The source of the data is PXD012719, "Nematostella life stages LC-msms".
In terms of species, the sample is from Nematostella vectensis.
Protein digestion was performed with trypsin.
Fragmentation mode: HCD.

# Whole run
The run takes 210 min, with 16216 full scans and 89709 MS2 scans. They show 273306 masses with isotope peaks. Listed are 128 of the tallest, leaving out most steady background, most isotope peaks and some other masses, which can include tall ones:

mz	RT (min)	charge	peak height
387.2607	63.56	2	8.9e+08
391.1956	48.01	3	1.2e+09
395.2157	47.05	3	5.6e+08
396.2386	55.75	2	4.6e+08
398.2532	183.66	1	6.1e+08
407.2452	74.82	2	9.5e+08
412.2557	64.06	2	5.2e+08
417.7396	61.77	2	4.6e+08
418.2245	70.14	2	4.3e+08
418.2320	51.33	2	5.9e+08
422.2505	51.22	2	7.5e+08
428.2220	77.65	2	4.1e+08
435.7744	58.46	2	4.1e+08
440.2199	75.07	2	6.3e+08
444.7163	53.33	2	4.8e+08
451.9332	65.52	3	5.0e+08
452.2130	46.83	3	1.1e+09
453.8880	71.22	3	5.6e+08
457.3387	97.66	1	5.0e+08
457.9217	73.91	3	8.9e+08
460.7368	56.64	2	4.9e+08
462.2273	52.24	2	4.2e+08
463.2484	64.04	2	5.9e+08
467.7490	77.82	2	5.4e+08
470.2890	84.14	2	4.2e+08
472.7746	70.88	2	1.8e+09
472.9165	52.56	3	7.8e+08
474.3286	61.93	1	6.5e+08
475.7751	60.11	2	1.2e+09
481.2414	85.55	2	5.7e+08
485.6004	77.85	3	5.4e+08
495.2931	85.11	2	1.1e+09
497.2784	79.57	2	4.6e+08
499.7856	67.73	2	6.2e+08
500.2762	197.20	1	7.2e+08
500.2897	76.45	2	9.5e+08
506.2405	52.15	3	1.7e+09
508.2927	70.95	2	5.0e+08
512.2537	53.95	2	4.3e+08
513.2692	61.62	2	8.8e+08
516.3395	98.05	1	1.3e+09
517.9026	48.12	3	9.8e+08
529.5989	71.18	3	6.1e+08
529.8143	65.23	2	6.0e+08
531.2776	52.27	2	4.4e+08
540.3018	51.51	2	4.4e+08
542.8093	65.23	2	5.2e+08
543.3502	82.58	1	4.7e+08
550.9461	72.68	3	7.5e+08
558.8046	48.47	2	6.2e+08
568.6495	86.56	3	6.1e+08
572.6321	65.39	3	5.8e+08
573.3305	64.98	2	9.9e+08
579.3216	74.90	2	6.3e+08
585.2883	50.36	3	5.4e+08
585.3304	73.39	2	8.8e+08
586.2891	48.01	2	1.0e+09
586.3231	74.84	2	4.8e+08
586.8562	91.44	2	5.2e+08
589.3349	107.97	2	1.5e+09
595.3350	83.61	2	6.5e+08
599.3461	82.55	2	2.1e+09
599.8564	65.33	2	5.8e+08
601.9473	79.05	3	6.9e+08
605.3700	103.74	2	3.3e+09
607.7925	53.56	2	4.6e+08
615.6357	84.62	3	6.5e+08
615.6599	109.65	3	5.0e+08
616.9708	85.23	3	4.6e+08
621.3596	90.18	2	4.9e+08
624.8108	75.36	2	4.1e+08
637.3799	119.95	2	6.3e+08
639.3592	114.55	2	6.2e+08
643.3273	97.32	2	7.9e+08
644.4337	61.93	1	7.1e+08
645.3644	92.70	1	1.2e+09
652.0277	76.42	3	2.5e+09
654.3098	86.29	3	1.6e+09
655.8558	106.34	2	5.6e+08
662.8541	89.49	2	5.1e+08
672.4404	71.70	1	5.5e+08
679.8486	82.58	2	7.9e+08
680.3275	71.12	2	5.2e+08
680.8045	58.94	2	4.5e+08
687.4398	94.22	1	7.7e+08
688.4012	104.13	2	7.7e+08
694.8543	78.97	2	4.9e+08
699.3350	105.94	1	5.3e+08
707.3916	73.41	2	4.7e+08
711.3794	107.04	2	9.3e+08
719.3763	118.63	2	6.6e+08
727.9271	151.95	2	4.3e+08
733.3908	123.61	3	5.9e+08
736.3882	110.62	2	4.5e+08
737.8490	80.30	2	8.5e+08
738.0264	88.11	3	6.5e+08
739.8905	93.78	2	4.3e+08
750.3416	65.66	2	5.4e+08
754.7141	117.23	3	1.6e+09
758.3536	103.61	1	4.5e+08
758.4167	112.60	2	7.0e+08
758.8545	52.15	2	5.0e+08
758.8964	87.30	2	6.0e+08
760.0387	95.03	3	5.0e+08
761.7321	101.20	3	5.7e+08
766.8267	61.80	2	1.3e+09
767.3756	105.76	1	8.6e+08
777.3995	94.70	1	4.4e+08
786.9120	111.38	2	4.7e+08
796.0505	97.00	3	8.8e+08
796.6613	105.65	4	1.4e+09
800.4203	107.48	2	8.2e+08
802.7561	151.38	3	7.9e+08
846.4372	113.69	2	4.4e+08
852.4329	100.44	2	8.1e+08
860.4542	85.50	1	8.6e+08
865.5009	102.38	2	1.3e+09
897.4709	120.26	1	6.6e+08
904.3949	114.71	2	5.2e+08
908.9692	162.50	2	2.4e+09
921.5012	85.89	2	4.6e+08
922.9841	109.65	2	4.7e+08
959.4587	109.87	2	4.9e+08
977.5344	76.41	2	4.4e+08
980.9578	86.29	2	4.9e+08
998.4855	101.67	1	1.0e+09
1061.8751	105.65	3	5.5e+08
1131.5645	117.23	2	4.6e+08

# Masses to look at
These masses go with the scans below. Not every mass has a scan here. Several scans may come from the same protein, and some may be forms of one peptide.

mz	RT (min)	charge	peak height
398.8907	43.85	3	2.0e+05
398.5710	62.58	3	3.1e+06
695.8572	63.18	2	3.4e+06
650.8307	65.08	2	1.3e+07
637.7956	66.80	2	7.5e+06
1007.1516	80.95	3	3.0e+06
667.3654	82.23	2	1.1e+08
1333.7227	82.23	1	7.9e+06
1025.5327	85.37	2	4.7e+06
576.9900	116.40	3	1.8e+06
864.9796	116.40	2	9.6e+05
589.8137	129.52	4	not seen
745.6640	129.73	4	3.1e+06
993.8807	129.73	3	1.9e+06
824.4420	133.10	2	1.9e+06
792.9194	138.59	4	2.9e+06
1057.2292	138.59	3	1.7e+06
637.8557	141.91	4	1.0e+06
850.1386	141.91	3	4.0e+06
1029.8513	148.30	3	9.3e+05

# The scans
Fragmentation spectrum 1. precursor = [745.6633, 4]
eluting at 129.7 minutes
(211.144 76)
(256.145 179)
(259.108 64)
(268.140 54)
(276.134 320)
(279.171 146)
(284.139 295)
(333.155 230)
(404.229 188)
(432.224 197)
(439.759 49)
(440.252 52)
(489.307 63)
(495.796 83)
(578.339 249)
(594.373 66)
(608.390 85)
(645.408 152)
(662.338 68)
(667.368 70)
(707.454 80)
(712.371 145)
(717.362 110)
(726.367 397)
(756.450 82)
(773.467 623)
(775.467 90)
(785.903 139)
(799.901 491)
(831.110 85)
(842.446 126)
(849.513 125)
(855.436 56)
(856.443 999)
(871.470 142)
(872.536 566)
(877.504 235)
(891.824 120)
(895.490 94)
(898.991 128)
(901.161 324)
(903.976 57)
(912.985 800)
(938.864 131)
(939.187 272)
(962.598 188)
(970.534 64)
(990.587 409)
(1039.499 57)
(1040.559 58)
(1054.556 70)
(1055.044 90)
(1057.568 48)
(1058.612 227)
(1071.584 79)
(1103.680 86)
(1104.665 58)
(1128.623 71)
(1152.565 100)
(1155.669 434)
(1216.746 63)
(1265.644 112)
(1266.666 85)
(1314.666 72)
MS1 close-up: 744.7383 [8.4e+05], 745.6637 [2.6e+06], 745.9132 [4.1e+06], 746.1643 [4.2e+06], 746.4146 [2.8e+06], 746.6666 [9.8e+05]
Likeliest peptide: FQGVKPDVVGEGTHFLIPWVQRPIIF
Probability: 0.99
Annotation:
b16++	856.443
b17++	912.985
y6	773.467
y7	872.536
b15++	799.901
y9	1155.669
b14++	726.367
b24+++	901.161
b2	276.134
internal-PW	284.139
y9++	578.339
b3	333.155
y8	1058.612
b4	432.224
a4	404.229
internal-PW-CO	256.145
y5	645.408
y2	279.171
b8	871.470
b14-H2O++	717.362
b22+++	831.110
internal-IP	211.144
b13	1314.666
internal-PWVQR	667.368
b19++	1054.556
b9	970.534
b2-NH3	259.108
y4	489.307
b17-H2O++	903.976
internal-VKPD	440.252

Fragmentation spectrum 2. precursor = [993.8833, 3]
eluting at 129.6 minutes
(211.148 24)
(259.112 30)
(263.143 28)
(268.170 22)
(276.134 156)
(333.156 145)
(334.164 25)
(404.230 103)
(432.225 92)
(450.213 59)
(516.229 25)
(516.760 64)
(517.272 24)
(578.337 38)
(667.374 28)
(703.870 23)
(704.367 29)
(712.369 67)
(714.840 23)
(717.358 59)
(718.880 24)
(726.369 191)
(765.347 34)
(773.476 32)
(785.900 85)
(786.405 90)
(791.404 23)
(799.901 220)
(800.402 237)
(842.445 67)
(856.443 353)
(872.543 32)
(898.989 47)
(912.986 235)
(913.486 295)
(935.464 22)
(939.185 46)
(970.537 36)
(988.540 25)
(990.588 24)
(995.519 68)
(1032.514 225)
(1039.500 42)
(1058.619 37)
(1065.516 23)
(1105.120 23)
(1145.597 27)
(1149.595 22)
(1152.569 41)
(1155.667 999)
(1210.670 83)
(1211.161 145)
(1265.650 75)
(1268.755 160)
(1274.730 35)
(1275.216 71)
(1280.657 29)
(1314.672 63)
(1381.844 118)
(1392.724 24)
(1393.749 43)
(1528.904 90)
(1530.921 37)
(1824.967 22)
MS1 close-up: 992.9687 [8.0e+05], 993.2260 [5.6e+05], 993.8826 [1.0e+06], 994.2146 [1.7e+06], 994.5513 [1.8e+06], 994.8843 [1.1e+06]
The same neutral mass as scan 1, in a different charge state and at about the same time. The peaks in common include scan 1's b15++, b16++, b17++, y6, y7, y8, y9 and y9++.
Likeliest peptide: FQGVKPDVVGEGTHFLIPWVQRPIIF
Probability: 0.99
Annotation:
y9	1155.667
b16++	856.443
b17++ 13C	913.486
b15++ 13C	800.402
b17++	912.986
b15++	799.901
b14++	726.369
y10	1268.755
b2	276.134
y21++ 13C	1211.161
b3	333.156
y11	1381.844
a4	404.230
b4	432.225
y12	1528.904
y21++	1210.670
b13	1314.672
b14-H2O++	717.358
y9++	578.337
y8	1058.619
b9	970.537
y6	773.476
y7	872.543
b2-NH3	259.112
b17	1824.967

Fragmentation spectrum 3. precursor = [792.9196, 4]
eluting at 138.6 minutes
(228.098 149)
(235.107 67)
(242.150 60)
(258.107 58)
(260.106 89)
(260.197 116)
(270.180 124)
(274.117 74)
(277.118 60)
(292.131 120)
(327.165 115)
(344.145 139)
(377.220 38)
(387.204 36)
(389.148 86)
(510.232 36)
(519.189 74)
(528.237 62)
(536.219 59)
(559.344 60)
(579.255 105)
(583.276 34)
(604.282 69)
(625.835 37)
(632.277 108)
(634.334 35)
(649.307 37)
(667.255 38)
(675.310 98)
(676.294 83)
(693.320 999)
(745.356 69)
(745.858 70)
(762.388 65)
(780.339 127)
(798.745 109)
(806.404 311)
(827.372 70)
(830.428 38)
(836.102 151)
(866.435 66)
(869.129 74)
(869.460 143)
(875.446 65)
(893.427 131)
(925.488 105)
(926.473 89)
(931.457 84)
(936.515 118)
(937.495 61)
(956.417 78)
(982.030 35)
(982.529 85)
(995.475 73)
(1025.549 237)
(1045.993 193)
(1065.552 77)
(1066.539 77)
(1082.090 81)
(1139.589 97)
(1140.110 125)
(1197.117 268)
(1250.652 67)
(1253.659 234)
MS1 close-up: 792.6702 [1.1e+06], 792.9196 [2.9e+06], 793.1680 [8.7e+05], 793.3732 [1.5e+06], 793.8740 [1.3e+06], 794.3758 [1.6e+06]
Likeliest peptide: ASSFGLVLDDISLTHLTFGKEFTEAVELK picked at isotope +1
Probability: 0.90
Annotation:
y21++	1197.117
y18++	1025.549
y22++	1253.659
y22+++	836.102
b3-H2O	228.098
y23+++ 13C	869.460
internal-LDD	344.145
internal-GLV	270.180
internal-SFG	292.131
y8	936.515
y2	260.197
y16++	925.488
y20++	1139.589
y17++ 13C	982.529
y19++	1082.090
y9	1065.552
internal-SFG-H2O	274.117
y23+++	869.129
y11	1250.652
y5	559.344
y11++	625.835
y17++	982.030

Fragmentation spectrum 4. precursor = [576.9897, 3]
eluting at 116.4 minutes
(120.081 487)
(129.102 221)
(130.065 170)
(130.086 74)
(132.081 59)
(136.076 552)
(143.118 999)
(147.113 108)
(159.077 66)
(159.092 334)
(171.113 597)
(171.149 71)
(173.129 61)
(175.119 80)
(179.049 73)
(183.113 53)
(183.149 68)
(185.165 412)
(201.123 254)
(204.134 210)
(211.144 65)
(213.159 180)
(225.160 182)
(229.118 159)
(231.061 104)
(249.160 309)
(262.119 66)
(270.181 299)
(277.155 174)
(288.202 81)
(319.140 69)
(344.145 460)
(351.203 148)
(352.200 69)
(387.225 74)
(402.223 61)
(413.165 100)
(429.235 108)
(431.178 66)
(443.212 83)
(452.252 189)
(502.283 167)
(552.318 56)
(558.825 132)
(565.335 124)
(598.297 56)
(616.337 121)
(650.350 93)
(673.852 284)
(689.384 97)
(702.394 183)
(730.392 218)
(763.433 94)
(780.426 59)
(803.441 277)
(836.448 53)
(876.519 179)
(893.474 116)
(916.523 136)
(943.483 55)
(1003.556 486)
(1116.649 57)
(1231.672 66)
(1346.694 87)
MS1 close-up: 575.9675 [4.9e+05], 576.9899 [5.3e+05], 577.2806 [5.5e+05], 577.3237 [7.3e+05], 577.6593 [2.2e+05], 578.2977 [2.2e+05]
Likeliest peptide: GLVLDDISLTHLTFGK
Probability: 0.99
Annotation:
a2	143.118
b2	171.113
immonium F	120.081
y9	1003.556
internal-LDD	344.145
internal-LV-CO	185.165
b3	270.181
y12++	673.852
y7	803.441
internal-IS	201.123
y1-H2O	129.102
y13++	730.392
y2	204.134
y4	452.252
y6	702.394
internal-LV	213.159
y9++	502.283
internal-LD	229.118
y3	351.203
y8	916.523
y10++	558.825
y5	565.335
y11++	616.337
internal-DISL	429.235
y1	147.113
internal-DD	231.061
y12	1346.694
internal-VLDD	443.212
y1-NH3	130.086
internal-LTH	352.200
y11	1231.672
internal-DDIS	431.178
internal-IS-CO	173.129
y7++	402.223
y10	1116.649
internal-IS-H2O	183.113

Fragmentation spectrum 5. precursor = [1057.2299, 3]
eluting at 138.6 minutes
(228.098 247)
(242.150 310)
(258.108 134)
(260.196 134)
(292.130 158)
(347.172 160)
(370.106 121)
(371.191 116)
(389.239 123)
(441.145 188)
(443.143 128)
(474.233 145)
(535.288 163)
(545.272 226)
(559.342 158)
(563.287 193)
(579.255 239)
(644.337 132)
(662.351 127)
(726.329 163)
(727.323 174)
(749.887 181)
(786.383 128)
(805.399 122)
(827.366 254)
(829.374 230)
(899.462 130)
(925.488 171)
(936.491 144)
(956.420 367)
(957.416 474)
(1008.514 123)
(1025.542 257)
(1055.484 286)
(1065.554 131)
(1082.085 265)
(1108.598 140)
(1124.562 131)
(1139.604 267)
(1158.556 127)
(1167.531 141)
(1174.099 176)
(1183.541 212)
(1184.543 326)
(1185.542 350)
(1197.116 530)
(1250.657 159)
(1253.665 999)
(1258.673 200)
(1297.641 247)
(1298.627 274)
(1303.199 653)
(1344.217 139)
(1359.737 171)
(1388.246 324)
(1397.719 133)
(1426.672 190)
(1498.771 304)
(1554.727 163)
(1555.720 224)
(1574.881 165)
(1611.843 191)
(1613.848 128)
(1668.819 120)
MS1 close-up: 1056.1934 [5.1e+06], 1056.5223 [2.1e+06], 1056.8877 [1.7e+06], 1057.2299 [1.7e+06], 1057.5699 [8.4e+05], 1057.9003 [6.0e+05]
Likeliest peptide: ASSFGLVLDDISLTHLTFGKEFTEAVELK picked at isotope +2
Probability: 0.99
Annotation:
y22++	1253.665
y23++	1303.199
y21++	1197.116
y25++	1388.246
y13	1498.771
y20++	1139.604
y19++	1082.085
y18++	1025.542
b3-H2O	228.098
b6-H2O	545.272
b6	563.287
y14	1611.843
y13++	749.887
y24++	1359.737
y16++	925.488
a6	535.288
y11	1250.657
internal-SFG	292.130
y5	559.342
y8	936.491
y2	260.196
y12	1397.719
b7-H2O	644.337
y9	1065.554
b7	662.351
y3	389.239

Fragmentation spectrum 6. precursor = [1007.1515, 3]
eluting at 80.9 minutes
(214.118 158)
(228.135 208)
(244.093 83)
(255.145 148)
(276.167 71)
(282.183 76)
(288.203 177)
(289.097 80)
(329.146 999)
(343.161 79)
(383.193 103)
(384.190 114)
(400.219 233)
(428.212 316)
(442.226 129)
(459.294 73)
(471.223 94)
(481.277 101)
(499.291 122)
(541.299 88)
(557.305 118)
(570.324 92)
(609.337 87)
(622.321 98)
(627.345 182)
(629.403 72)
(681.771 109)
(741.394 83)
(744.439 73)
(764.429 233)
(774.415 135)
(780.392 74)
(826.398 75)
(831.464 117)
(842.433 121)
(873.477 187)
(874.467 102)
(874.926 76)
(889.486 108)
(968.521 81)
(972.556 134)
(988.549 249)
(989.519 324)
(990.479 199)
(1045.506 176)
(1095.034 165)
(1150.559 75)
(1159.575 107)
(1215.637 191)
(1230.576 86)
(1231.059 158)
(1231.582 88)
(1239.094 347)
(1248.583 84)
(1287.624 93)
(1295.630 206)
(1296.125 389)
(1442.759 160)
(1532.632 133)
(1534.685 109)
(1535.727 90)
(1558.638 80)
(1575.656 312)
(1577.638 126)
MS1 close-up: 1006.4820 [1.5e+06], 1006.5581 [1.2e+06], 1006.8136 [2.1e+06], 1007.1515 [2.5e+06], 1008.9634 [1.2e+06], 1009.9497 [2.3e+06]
Likeliest peptide: VNDVIC(cam)QVNEVNVDKC(cam)YHSDAVQALK picked at isotope +2
Probability: 0.75
Other candidates: VNDVIC(cam)Q(deam)VNEVNVDKC(cam)YHSDAVQALK picked at isotope +1 (confidence 0.05); another sequence or form (confidence 0.20)
The extra dalton could be deamidation or an isotope peak.
Annotation (top candidate):
b3	329.146
y22++ 13C	1296.125
y21++	1239.094
b4	428.212
a4	400.219
y22++	1295.630
y18++	1045.506
y19++	1095.034
b2	214.118
y8	831.464
internal-QVNE	471.223
b5	541.299
y21-NH3++	1230.576
y9	968.521
internal-VNE	343.161
y20-NH3++	1150.559
y4	459.294
y7	744.439
y6	629.403

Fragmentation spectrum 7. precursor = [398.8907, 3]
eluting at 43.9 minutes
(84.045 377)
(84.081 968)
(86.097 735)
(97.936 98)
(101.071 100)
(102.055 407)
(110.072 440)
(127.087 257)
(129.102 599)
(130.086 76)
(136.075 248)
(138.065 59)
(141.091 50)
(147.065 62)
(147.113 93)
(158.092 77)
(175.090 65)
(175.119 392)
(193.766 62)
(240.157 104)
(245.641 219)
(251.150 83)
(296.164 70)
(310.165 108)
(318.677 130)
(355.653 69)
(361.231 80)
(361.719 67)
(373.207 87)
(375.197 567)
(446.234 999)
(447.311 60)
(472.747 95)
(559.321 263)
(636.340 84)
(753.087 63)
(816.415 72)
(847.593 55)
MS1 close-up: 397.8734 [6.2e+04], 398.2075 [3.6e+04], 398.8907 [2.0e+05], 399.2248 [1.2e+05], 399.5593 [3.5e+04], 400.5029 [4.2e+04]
Likeliest peptide: KLHQELAAER
Probability: 0.99
Annotation:
y4	446.234
immonium K-NH3	84.081
immonium L/I	86.097
y3	375.197
immonium H	110.072
immonium E	102.055
y1	175.119
immonium E-H2O	84.045
y5	559.321
b4-NH3++	245.641
b5++	318.677
b5-NH3++	310.165
immonium Q	101.071
b5	636.340
internal-LH	251.150
b3-H2O	361.231
y1-NH3	158.092
y7	816.415

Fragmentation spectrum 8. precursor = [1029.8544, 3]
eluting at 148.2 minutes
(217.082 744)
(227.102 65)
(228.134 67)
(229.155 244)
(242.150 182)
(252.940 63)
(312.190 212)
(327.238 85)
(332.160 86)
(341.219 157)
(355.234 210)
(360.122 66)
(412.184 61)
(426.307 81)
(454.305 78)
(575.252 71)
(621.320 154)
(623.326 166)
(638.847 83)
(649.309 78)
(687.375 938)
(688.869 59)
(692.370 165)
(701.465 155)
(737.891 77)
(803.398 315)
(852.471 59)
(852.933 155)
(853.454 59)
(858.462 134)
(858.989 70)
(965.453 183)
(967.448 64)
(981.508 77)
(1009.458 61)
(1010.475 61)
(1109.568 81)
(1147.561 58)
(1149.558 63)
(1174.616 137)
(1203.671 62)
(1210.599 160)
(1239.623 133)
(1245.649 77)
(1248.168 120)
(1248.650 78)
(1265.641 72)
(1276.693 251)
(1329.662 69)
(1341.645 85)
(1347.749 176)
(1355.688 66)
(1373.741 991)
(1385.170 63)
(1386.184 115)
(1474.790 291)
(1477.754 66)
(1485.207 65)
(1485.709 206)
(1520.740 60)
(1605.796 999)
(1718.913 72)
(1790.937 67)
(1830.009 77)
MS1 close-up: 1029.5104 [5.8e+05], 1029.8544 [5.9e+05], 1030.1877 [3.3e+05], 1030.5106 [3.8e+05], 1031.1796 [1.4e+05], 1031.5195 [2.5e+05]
Likeliest peptide: SEVGGYFEDTVIALMTPPAEYDATLLRK picked at isotope +1
Probability: 0.90
Annotation:
y12	1373.741
y12++	687.375
b2	217.082
y13	1474.790
y11	1276.693
y6	701.465
y11++	638.847
y15	1718.913
b5-H2O	412.184

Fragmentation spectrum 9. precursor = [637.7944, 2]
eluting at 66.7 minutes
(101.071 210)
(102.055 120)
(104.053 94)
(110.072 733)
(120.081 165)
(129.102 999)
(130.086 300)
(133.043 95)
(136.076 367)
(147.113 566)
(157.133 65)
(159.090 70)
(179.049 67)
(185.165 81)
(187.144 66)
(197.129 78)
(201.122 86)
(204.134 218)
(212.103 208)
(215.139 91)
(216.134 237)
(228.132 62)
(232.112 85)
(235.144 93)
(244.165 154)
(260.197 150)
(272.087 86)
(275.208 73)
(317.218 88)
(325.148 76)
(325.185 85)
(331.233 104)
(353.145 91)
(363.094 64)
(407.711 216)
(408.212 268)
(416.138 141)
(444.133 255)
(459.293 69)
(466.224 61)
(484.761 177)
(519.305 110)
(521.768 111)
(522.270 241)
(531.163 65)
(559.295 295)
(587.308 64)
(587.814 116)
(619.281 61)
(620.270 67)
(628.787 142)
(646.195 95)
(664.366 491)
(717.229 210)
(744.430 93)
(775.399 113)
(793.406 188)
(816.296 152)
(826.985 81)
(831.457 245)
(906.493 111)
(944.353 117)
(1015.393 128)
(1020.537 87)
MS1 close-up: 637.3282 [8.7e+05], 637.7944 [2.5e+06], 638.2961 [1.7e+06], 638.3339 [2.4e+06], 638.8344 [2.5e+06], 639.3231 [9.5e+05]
Likeliest peptide: C(pyrocam)YHSDAVQALK
Probability: 0.75
Other candidates: another sequence or form (confidence 0.25)
Annotation:
y1-H2O	129.102
immonium H	110.072
y1	147.113
immonium Y	136.076
y1-NH3	130.086
b3	444.133
y8	831.457
b6	717.229
immonium Q	101.071
y9++	484.761
b7	816.296
y2	260.197
precursor-H2O++	628.787
a3	416.138
b9	1015.393
b8	944.353
y3	331.233
b5	646.195
y7	744.430
y4	459.293
b4	531.163
internal-VQ	228.132

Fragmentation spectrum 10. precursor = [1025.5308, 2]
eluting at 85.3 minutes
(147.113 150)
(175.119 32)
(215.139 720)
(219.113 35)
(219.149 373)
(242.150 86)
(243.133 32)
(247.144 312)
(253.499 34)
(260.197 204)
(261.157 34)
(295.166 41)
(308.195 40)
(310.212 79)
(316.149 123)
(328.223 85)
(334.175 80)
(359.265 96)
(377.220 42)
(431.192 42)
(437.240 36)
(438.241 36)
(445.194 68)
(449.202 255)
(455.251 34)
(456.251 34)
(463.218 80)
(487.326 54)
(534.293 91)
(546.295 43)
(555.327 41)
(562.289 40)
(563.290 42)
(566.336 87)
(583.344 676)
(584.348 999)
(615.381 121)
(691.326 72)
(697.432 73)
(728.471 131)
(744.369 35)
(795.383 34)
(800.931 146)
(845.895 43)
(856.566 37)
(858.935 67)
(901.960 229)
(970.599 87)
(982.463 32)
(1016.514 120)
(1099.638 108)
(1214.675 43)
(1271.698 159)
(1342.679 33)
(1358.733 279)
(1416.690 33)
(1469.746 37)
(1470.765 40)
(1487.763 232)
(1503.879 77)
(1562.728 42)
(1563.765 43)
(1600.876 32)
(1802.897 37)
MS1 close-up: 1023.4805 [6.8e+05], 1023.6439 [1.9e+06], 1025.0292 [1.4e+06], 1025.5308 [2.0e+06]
Likeliest peptide: FVSDIESGDENKLQQVLK picked at isotope +1
Probability: 0.99
Annotation:
internal-IE-CO	215.139
a2	219.149
b2	247.144
y12	1358.733
b4	449.202
y13	1487.763
y16++	901.960
y2	260.197
y11	1271.698
y1	147.113
y14++	800.931
y6	728.471
internal-SDI	316.149
y5	615.381
precursor-NH3++	1016.514
y9	1099.638
y3	359.265
a5	534.293
y8	970.599
internal-LQ	242.150
b3	334.175
b6	691.326
internal-SDIE	445.194
y4	487.326
b15++	845.895
y10	1214.675
b5 13C	563.290
b14	1562.728
b4-H2O	431.192
b5	562.289
y13-NH3	1470.765
y7	856.566
y16	1802.897
y13-H2O	1469.746
b13-H2O	1416.690
y14	1600.876
internal-IE	243.133

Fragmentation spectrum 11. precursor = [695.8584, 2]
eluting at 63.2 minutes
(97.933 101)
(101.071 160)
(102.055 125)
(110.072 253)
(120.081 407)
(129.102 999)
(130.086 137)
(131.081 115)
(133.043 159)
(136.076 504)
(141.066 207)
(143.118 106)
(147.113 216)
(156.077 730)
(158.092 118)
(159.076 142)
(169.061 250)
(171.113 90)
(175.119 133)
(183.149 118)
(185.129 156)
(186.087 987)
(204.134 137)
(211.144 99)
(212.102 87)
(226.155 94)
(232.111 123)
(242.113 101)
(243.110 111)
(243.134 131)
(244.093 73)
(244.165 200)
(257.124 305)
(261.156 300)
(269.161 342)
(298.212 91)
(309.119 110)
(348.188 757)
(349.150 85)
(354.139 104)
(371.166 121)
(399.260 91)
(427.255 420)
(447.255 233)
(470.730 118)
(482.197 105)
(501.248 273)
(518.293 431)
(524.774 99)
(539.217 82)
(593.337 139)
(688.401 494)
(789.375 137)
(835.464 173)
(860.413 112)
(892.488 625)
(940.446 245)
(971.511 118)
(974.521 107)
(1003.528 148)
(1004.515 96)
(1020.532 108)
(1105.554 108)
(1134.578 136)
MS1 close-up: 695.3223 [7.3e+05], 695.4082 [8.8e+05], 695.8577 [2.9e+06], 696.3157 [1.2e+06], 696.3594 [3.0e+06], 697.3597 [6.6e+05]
Likeliest peptide: ANANQGFGIAVSGGK
Probability: 0.99
Annotation:
y1-H2O	129.102
b2	186.087
y4	348.188
y10	892.488
y8	688.401
y6	518.293
immonium F	120.081
b3	257.124
y3	261.156
b2-NH3	169.061
y5	447.255
y1	147.113
y9	835.464
immonium Q	101.071
internal-IA	185.129
y11-NH3	1003.528
y2	204.134
y1-NH3	130.086
y12	1134.578
b4	371.166
a2	158.092
internal-NQ	243.110
internal-GI-CO	143.118
b5-NH3	482.197
b4-NH3	354.139
internal-GI	171.113
b6-NH3	539.217

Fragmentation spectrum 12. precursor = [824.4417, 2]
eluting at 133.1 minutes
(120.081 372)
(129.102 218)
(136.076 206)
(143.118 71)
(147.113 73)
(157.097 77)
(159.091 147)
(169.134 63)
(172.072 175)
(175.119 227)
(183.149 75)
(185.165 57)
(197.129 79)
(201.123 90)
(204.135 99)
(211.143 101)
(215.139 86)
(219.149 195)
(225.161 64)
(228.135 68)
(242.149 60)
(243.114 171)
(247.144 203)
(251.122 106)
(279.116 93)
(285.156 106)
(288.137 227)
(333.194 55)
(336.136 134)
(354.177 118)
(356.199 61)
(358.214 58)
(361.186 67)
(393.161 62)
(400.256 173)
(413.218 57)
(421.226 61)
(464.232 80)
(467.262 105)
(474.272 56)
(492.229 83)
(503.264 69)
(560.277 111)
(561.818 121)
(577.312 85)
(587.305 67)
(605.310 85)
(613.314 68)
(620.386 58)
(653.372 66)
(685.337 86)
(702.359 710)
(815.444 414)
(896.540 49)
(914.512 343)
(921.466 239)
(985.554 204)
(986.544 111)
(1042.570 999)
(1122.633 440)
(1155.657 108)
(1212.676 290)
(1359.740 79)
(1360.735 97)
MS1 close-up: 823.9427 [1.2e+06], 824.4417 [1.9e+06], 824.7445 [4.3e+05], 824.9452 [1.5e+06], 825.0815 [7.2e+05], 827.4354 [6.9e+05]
Likeliest peptide: GVMFGIGAVLPGMLER picked at isotope +1
Probability: 0.99
Annotation:
b11	1042.570
y6	702.359
y7	815.444
immonium F	120.081
y8	914.512
y12	1212.676
b3	288.137
y1	175.119
a2	129.102
y9	985.554
internal-MFG	336.136
y11	1155.657
internal-MF-CO	251.122
internal-LP	211.143
y13 13C	1360.735
internal-MF	279.116
y6-NH3	685.337
b6	605.310
a6	577.312
b5	492.229
a5	464.232
y13	1359.740
b2	157.097
internal-LP-CO	183.149
internal-GIG	228.135
b6-H2O	587.305
internal-IGA	242.149

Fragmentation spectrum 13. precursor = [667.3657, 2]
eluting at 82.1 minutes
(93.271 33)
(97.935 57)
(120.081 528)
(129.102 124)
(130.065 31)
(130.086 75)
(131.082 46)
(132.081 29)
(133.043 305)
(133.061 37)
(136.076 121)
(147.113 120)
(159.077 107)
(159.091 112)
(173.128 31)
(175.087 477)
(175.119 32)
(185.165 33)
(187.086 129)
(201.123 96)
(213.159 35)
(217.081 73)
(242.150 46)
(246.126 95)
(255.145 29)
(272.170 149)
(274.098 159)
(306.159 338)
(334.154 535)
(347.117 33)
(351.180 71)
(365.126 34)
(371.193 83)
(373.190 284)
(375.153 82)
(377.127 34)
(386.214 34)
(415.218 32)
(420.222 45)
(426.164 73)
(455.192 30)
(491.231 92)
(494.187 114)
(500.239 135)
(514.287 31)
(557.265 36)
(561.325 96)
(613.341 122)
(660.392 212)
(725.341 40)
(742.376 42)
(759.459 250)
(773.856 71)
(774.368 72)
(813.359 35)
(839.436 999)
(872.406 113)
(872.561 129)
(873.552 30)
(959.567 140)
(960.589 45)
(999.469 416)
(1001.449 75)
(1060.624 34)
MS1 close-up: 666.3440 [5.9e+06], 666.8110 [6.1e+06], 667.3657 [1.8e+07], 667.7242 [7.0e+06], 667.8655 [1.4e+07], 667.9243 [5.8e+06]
Likeliest peptide: TGDTSIVVSDIVK
Probability: 0.99
Annotation:
y7	759.459
y6	660.392
y9	959.567
y1-H2O	129.102
y1	147.113
b2	159.077
y5	561.325
b4	375.153
y1-NH3	130.086
a2	131.082
y10	1060.624

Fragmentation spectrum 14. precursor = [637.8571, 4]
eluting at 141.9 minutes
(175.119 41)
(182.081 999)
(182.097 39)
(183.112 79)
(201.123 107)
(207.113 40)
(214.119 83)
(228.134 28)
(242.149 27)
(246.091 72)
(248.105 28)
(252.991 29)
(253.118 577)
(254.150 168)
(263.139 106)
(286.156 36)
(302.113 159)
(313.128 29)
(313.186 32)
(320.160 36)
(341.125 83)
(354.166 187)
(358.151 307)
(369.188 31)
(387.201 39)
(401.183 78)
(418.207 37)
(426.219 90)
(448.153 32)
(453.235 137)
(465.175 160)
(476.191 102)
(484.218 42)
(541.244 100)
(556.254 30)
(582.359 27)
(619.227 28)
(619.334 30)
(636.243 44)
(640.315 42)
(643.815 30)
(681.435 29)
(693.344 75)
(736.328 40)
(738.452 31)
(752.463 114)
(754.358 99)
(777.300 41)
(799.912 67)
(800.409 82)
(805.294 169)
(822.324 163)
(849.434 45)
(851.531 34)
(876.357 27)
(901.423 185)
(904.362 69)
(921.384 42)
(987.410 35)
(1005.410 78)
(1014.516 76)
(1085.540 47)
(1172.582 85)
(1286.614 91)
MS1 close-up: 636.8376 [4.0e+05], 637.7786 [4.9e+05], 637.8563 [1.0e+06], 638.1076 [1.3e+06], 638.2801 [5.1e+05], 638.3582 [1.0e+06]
Likeliest peptide: LAGLGLGVAVVGGVVNSALFNVDGGHR
Probability: 0.99
Annotation:
y8	901.423
b9	752.463
y5	541.244
y7	754.358
y12	1286.614
y4	426.219
y11	1172.582
internal-VGG	214.119
y16++ 13C	800.409
y9	1014.516
y13++	693.344
y16++	799.912
y10	1085.540
y17++	849.434
y6	640.315
y1	175.119
b10	851.531
internal-VVN	313.186
y12++	643.815
b8	681.435
internal-GLG	228.134
b7	582.359
b3	242.149

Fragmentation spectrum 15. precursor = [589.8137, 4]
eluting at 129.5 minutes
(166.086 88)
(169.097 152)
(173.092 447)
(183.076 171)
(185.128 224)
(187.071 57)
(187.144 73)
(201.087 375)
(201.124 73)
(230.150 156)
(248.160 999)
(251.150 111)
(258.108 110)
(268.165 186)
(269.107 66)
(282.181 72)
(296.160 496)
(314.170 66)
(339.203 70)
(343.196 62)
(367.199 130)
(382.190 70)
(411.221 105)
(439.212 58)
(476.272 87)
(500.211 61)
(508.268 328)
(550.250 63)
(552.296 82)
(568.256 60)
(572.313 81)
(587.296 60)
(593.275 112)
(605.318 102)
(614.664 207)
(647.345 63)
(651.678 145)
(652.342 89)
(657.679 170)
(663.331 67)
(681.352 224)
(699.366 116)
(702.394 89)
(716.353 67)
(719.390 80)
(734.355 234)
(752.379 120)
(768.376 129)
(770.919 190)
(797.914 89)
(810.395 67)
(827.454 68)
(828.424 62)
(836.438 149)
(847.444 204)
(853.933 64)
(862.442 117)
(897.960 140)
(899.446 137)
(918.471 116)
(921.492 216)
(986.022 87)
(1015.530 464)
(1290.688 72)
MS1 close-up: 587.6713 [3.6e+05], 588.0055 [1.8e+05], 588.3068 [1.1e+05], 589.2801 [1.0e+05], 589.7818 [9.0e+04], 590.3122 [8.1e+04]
Likeliest peptide: EALAEGLMHLFKPAIEELDTK picked at isotope +1
Probability: 0.99
Annotation:
y2	248.160
b3-H2O	296.160
y9	1015.530
a2	173.092
b2	201.087
y9++	508.268
y6	734.355
internal-AL	185.128
y18+++	681.352
y16++	921.492
y16+++	614.664
y7	847.444
y13++	770.919
b2-H2O	183.076
y17+++	657.679
y2-H2O	230.150
internal-PA	169.097
y14++	836.438
b4-H2O	367.199
y8	918.471
internal-HL	251.150
internal-AEG	258.108
internal-PAIE	411.221
y5	605.318
y12++	702.394
y4	476.272
y17++	986.022
y10++	572.313
b13++	719.390
y11	1290.688
internal-PAI	282.181
internal-LMH	382.190
y6-H2O	716.353
internal-MH	269.107
b3	314.170
y5-H2O	587.296
internal-GLMH	439.212
internal-EG	187.071

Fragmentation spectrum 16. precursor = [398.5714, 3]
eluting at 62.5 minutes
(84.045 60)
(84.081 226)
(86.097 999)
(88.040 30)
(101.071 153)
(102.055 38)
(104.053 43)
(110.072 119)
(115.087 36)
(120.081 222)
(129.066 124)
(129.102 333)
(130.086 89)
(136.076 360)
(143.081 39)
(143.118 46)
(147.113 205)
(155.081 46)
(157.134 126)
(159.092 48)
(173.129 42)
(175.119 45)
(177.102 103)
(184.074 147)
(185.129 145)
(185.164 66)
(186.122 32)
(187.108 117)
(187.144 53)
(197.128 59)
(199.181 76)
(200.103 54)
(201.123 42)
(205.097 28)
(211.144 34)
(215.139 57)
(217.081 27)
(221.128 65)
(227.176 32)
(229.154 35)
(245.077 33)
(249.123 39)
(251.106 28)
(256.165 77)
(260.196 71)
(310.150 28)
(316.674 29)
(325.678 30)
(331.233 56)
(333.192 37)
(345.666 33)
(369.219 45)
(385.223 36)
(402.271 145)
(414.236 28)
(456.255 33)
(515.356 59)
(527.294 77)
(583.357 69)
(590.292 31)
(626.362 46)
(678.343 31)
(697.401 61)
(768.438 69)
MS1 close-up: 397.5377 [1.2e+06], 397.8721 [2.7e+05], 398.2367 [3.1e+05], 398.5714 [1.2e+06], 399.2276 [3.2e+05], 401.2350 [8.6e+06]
Likeliest peptide: GAALIAAVAAHTK
Probability: 0.99
Annotation:
immonium L/I	86.097
y1-H2O	129.102
immonium K-NH3	84.081
y1	147.113
a2	101.071
b2	129.066
immonium H	110.072
y1-NH3	130.086
y5	527.294
internal-AAL	256.165
y8	768.438
y7	697.401
b3	200.103
y6	626.362
y3	385.223
y4	456.255
internal-AHT	310.150

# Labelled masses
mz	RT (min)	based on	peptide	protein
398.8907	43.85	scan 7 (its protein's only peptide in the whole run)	KLHQELAAER	non-specific serine/threonine protein kinase (A7SW93) (rests on one peptide)
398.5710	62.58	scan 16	GAALIAAVAAHTK	Phosphotransferase (A7RZJ9)
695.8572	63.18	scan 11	ANANQGFGIAVSGGK	PDZ domain-containing protein (A7S3A0)
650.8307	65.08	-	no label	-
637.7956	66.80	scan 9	C(pyrocam)YHSDAVQALK (uncertain)	PDZ domain-containing protein (A7S3A0), if the peptide is right
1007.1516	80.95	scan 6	VNDVIC(cam)QVNEVNVDKC(cam)YHSDAVQALK picked at isotope +2 (uncertain)	PDZ domain-containing protein (A7S3A0)
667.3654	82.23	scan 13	TGDTSIVVSDIVK	PDZ domain-containing protein (A7S3A0)
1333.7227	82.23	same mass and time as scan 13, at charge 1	TGDTSIVVSDIVK	PDZ domain-containing protein (A7S3A0)
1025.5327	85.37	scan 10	FVSDIESGDENKLQQVLK picked at isotope +1	Phosphotransferase (A7RZJ9)
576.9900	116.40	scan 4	GLVLDDISLTHLTFGK	Prohibitin (A7RG85)
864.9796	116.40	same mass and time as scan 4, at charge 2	GLVLDDISLTHLTFGK	Prohibitin (A7RG85)
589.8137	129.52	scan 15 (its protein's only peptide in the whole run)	EALAEGLMHLFKPAIEELDTK picked at isotope +1	Biogenesis of lysosome-related organelles complex 1 subunit 7 (A7SNP8) (rests on one peptide)
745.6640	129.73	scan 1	FQGVKPDVVGEGTHFLIPWVQRPIIF	Prohibitin (A7RG85)
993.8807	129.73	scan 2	FQGVKPDVVGEGTHFLIPWVQRPIIF	Prohibitin (A7RG85)
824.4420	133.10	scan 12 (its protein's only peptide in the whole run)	GVMFGIGAVLPGMLER picked at isotope +1	NADP-dependent 3-hydroxy acid dehydrogenase YdfG (A7SXC4) (rests on one peptide)
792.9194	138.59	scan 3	ASSFGLVLDDISLTHLTFGKEFTEAVELK picked at isotope +1	Prohibitin (A7RG85)
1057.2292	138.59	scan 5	ASSFGLVLDDISLTHLTFGKEFTEAVELK picked at isotope +2	Prohibitin (A7RG85)
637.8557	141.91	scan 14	LAGLGLGVAVVGGVVNSALFNVDGGHR	Prohibitin (A7RG85)
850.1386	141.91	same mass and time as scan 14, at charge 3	LAGLGLGVAVVGGVVNSALFNVDGGHR	Prohibitin (A7RG85)
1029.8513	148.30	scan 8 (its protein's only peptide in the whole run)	SEVGGYFEDTVIALMTPPAEYDATLLRK picked at isotope +1	Annexin (A7SW86) (rests on one peptide)

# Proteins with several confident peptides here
- Scans 1, 2, 3, 4, 5 and 14: 4 peptides of Prohibitin (NEMVEDRAFT_v1g177481, A7RG85). These scans cover residues 9-35, 42-67 and 158-186 of its 274 residues.
- Scans 6, 11 and 13: 3 peptides of PDZ domain-containing protein (NEMVEDRAFT_v1g102827, A7S3A0). These scans cover residues 7-21, 28-40 and 50-75 of its 84 residues. Scan 9 may belong here too.
- Scans 10 and 16: 2 peptides of Phosphotransferase (NEMVEDRAFT_v1g229061, A7RZJ9). These scans cover residues 294-311 and 400-412 of its 414 residues.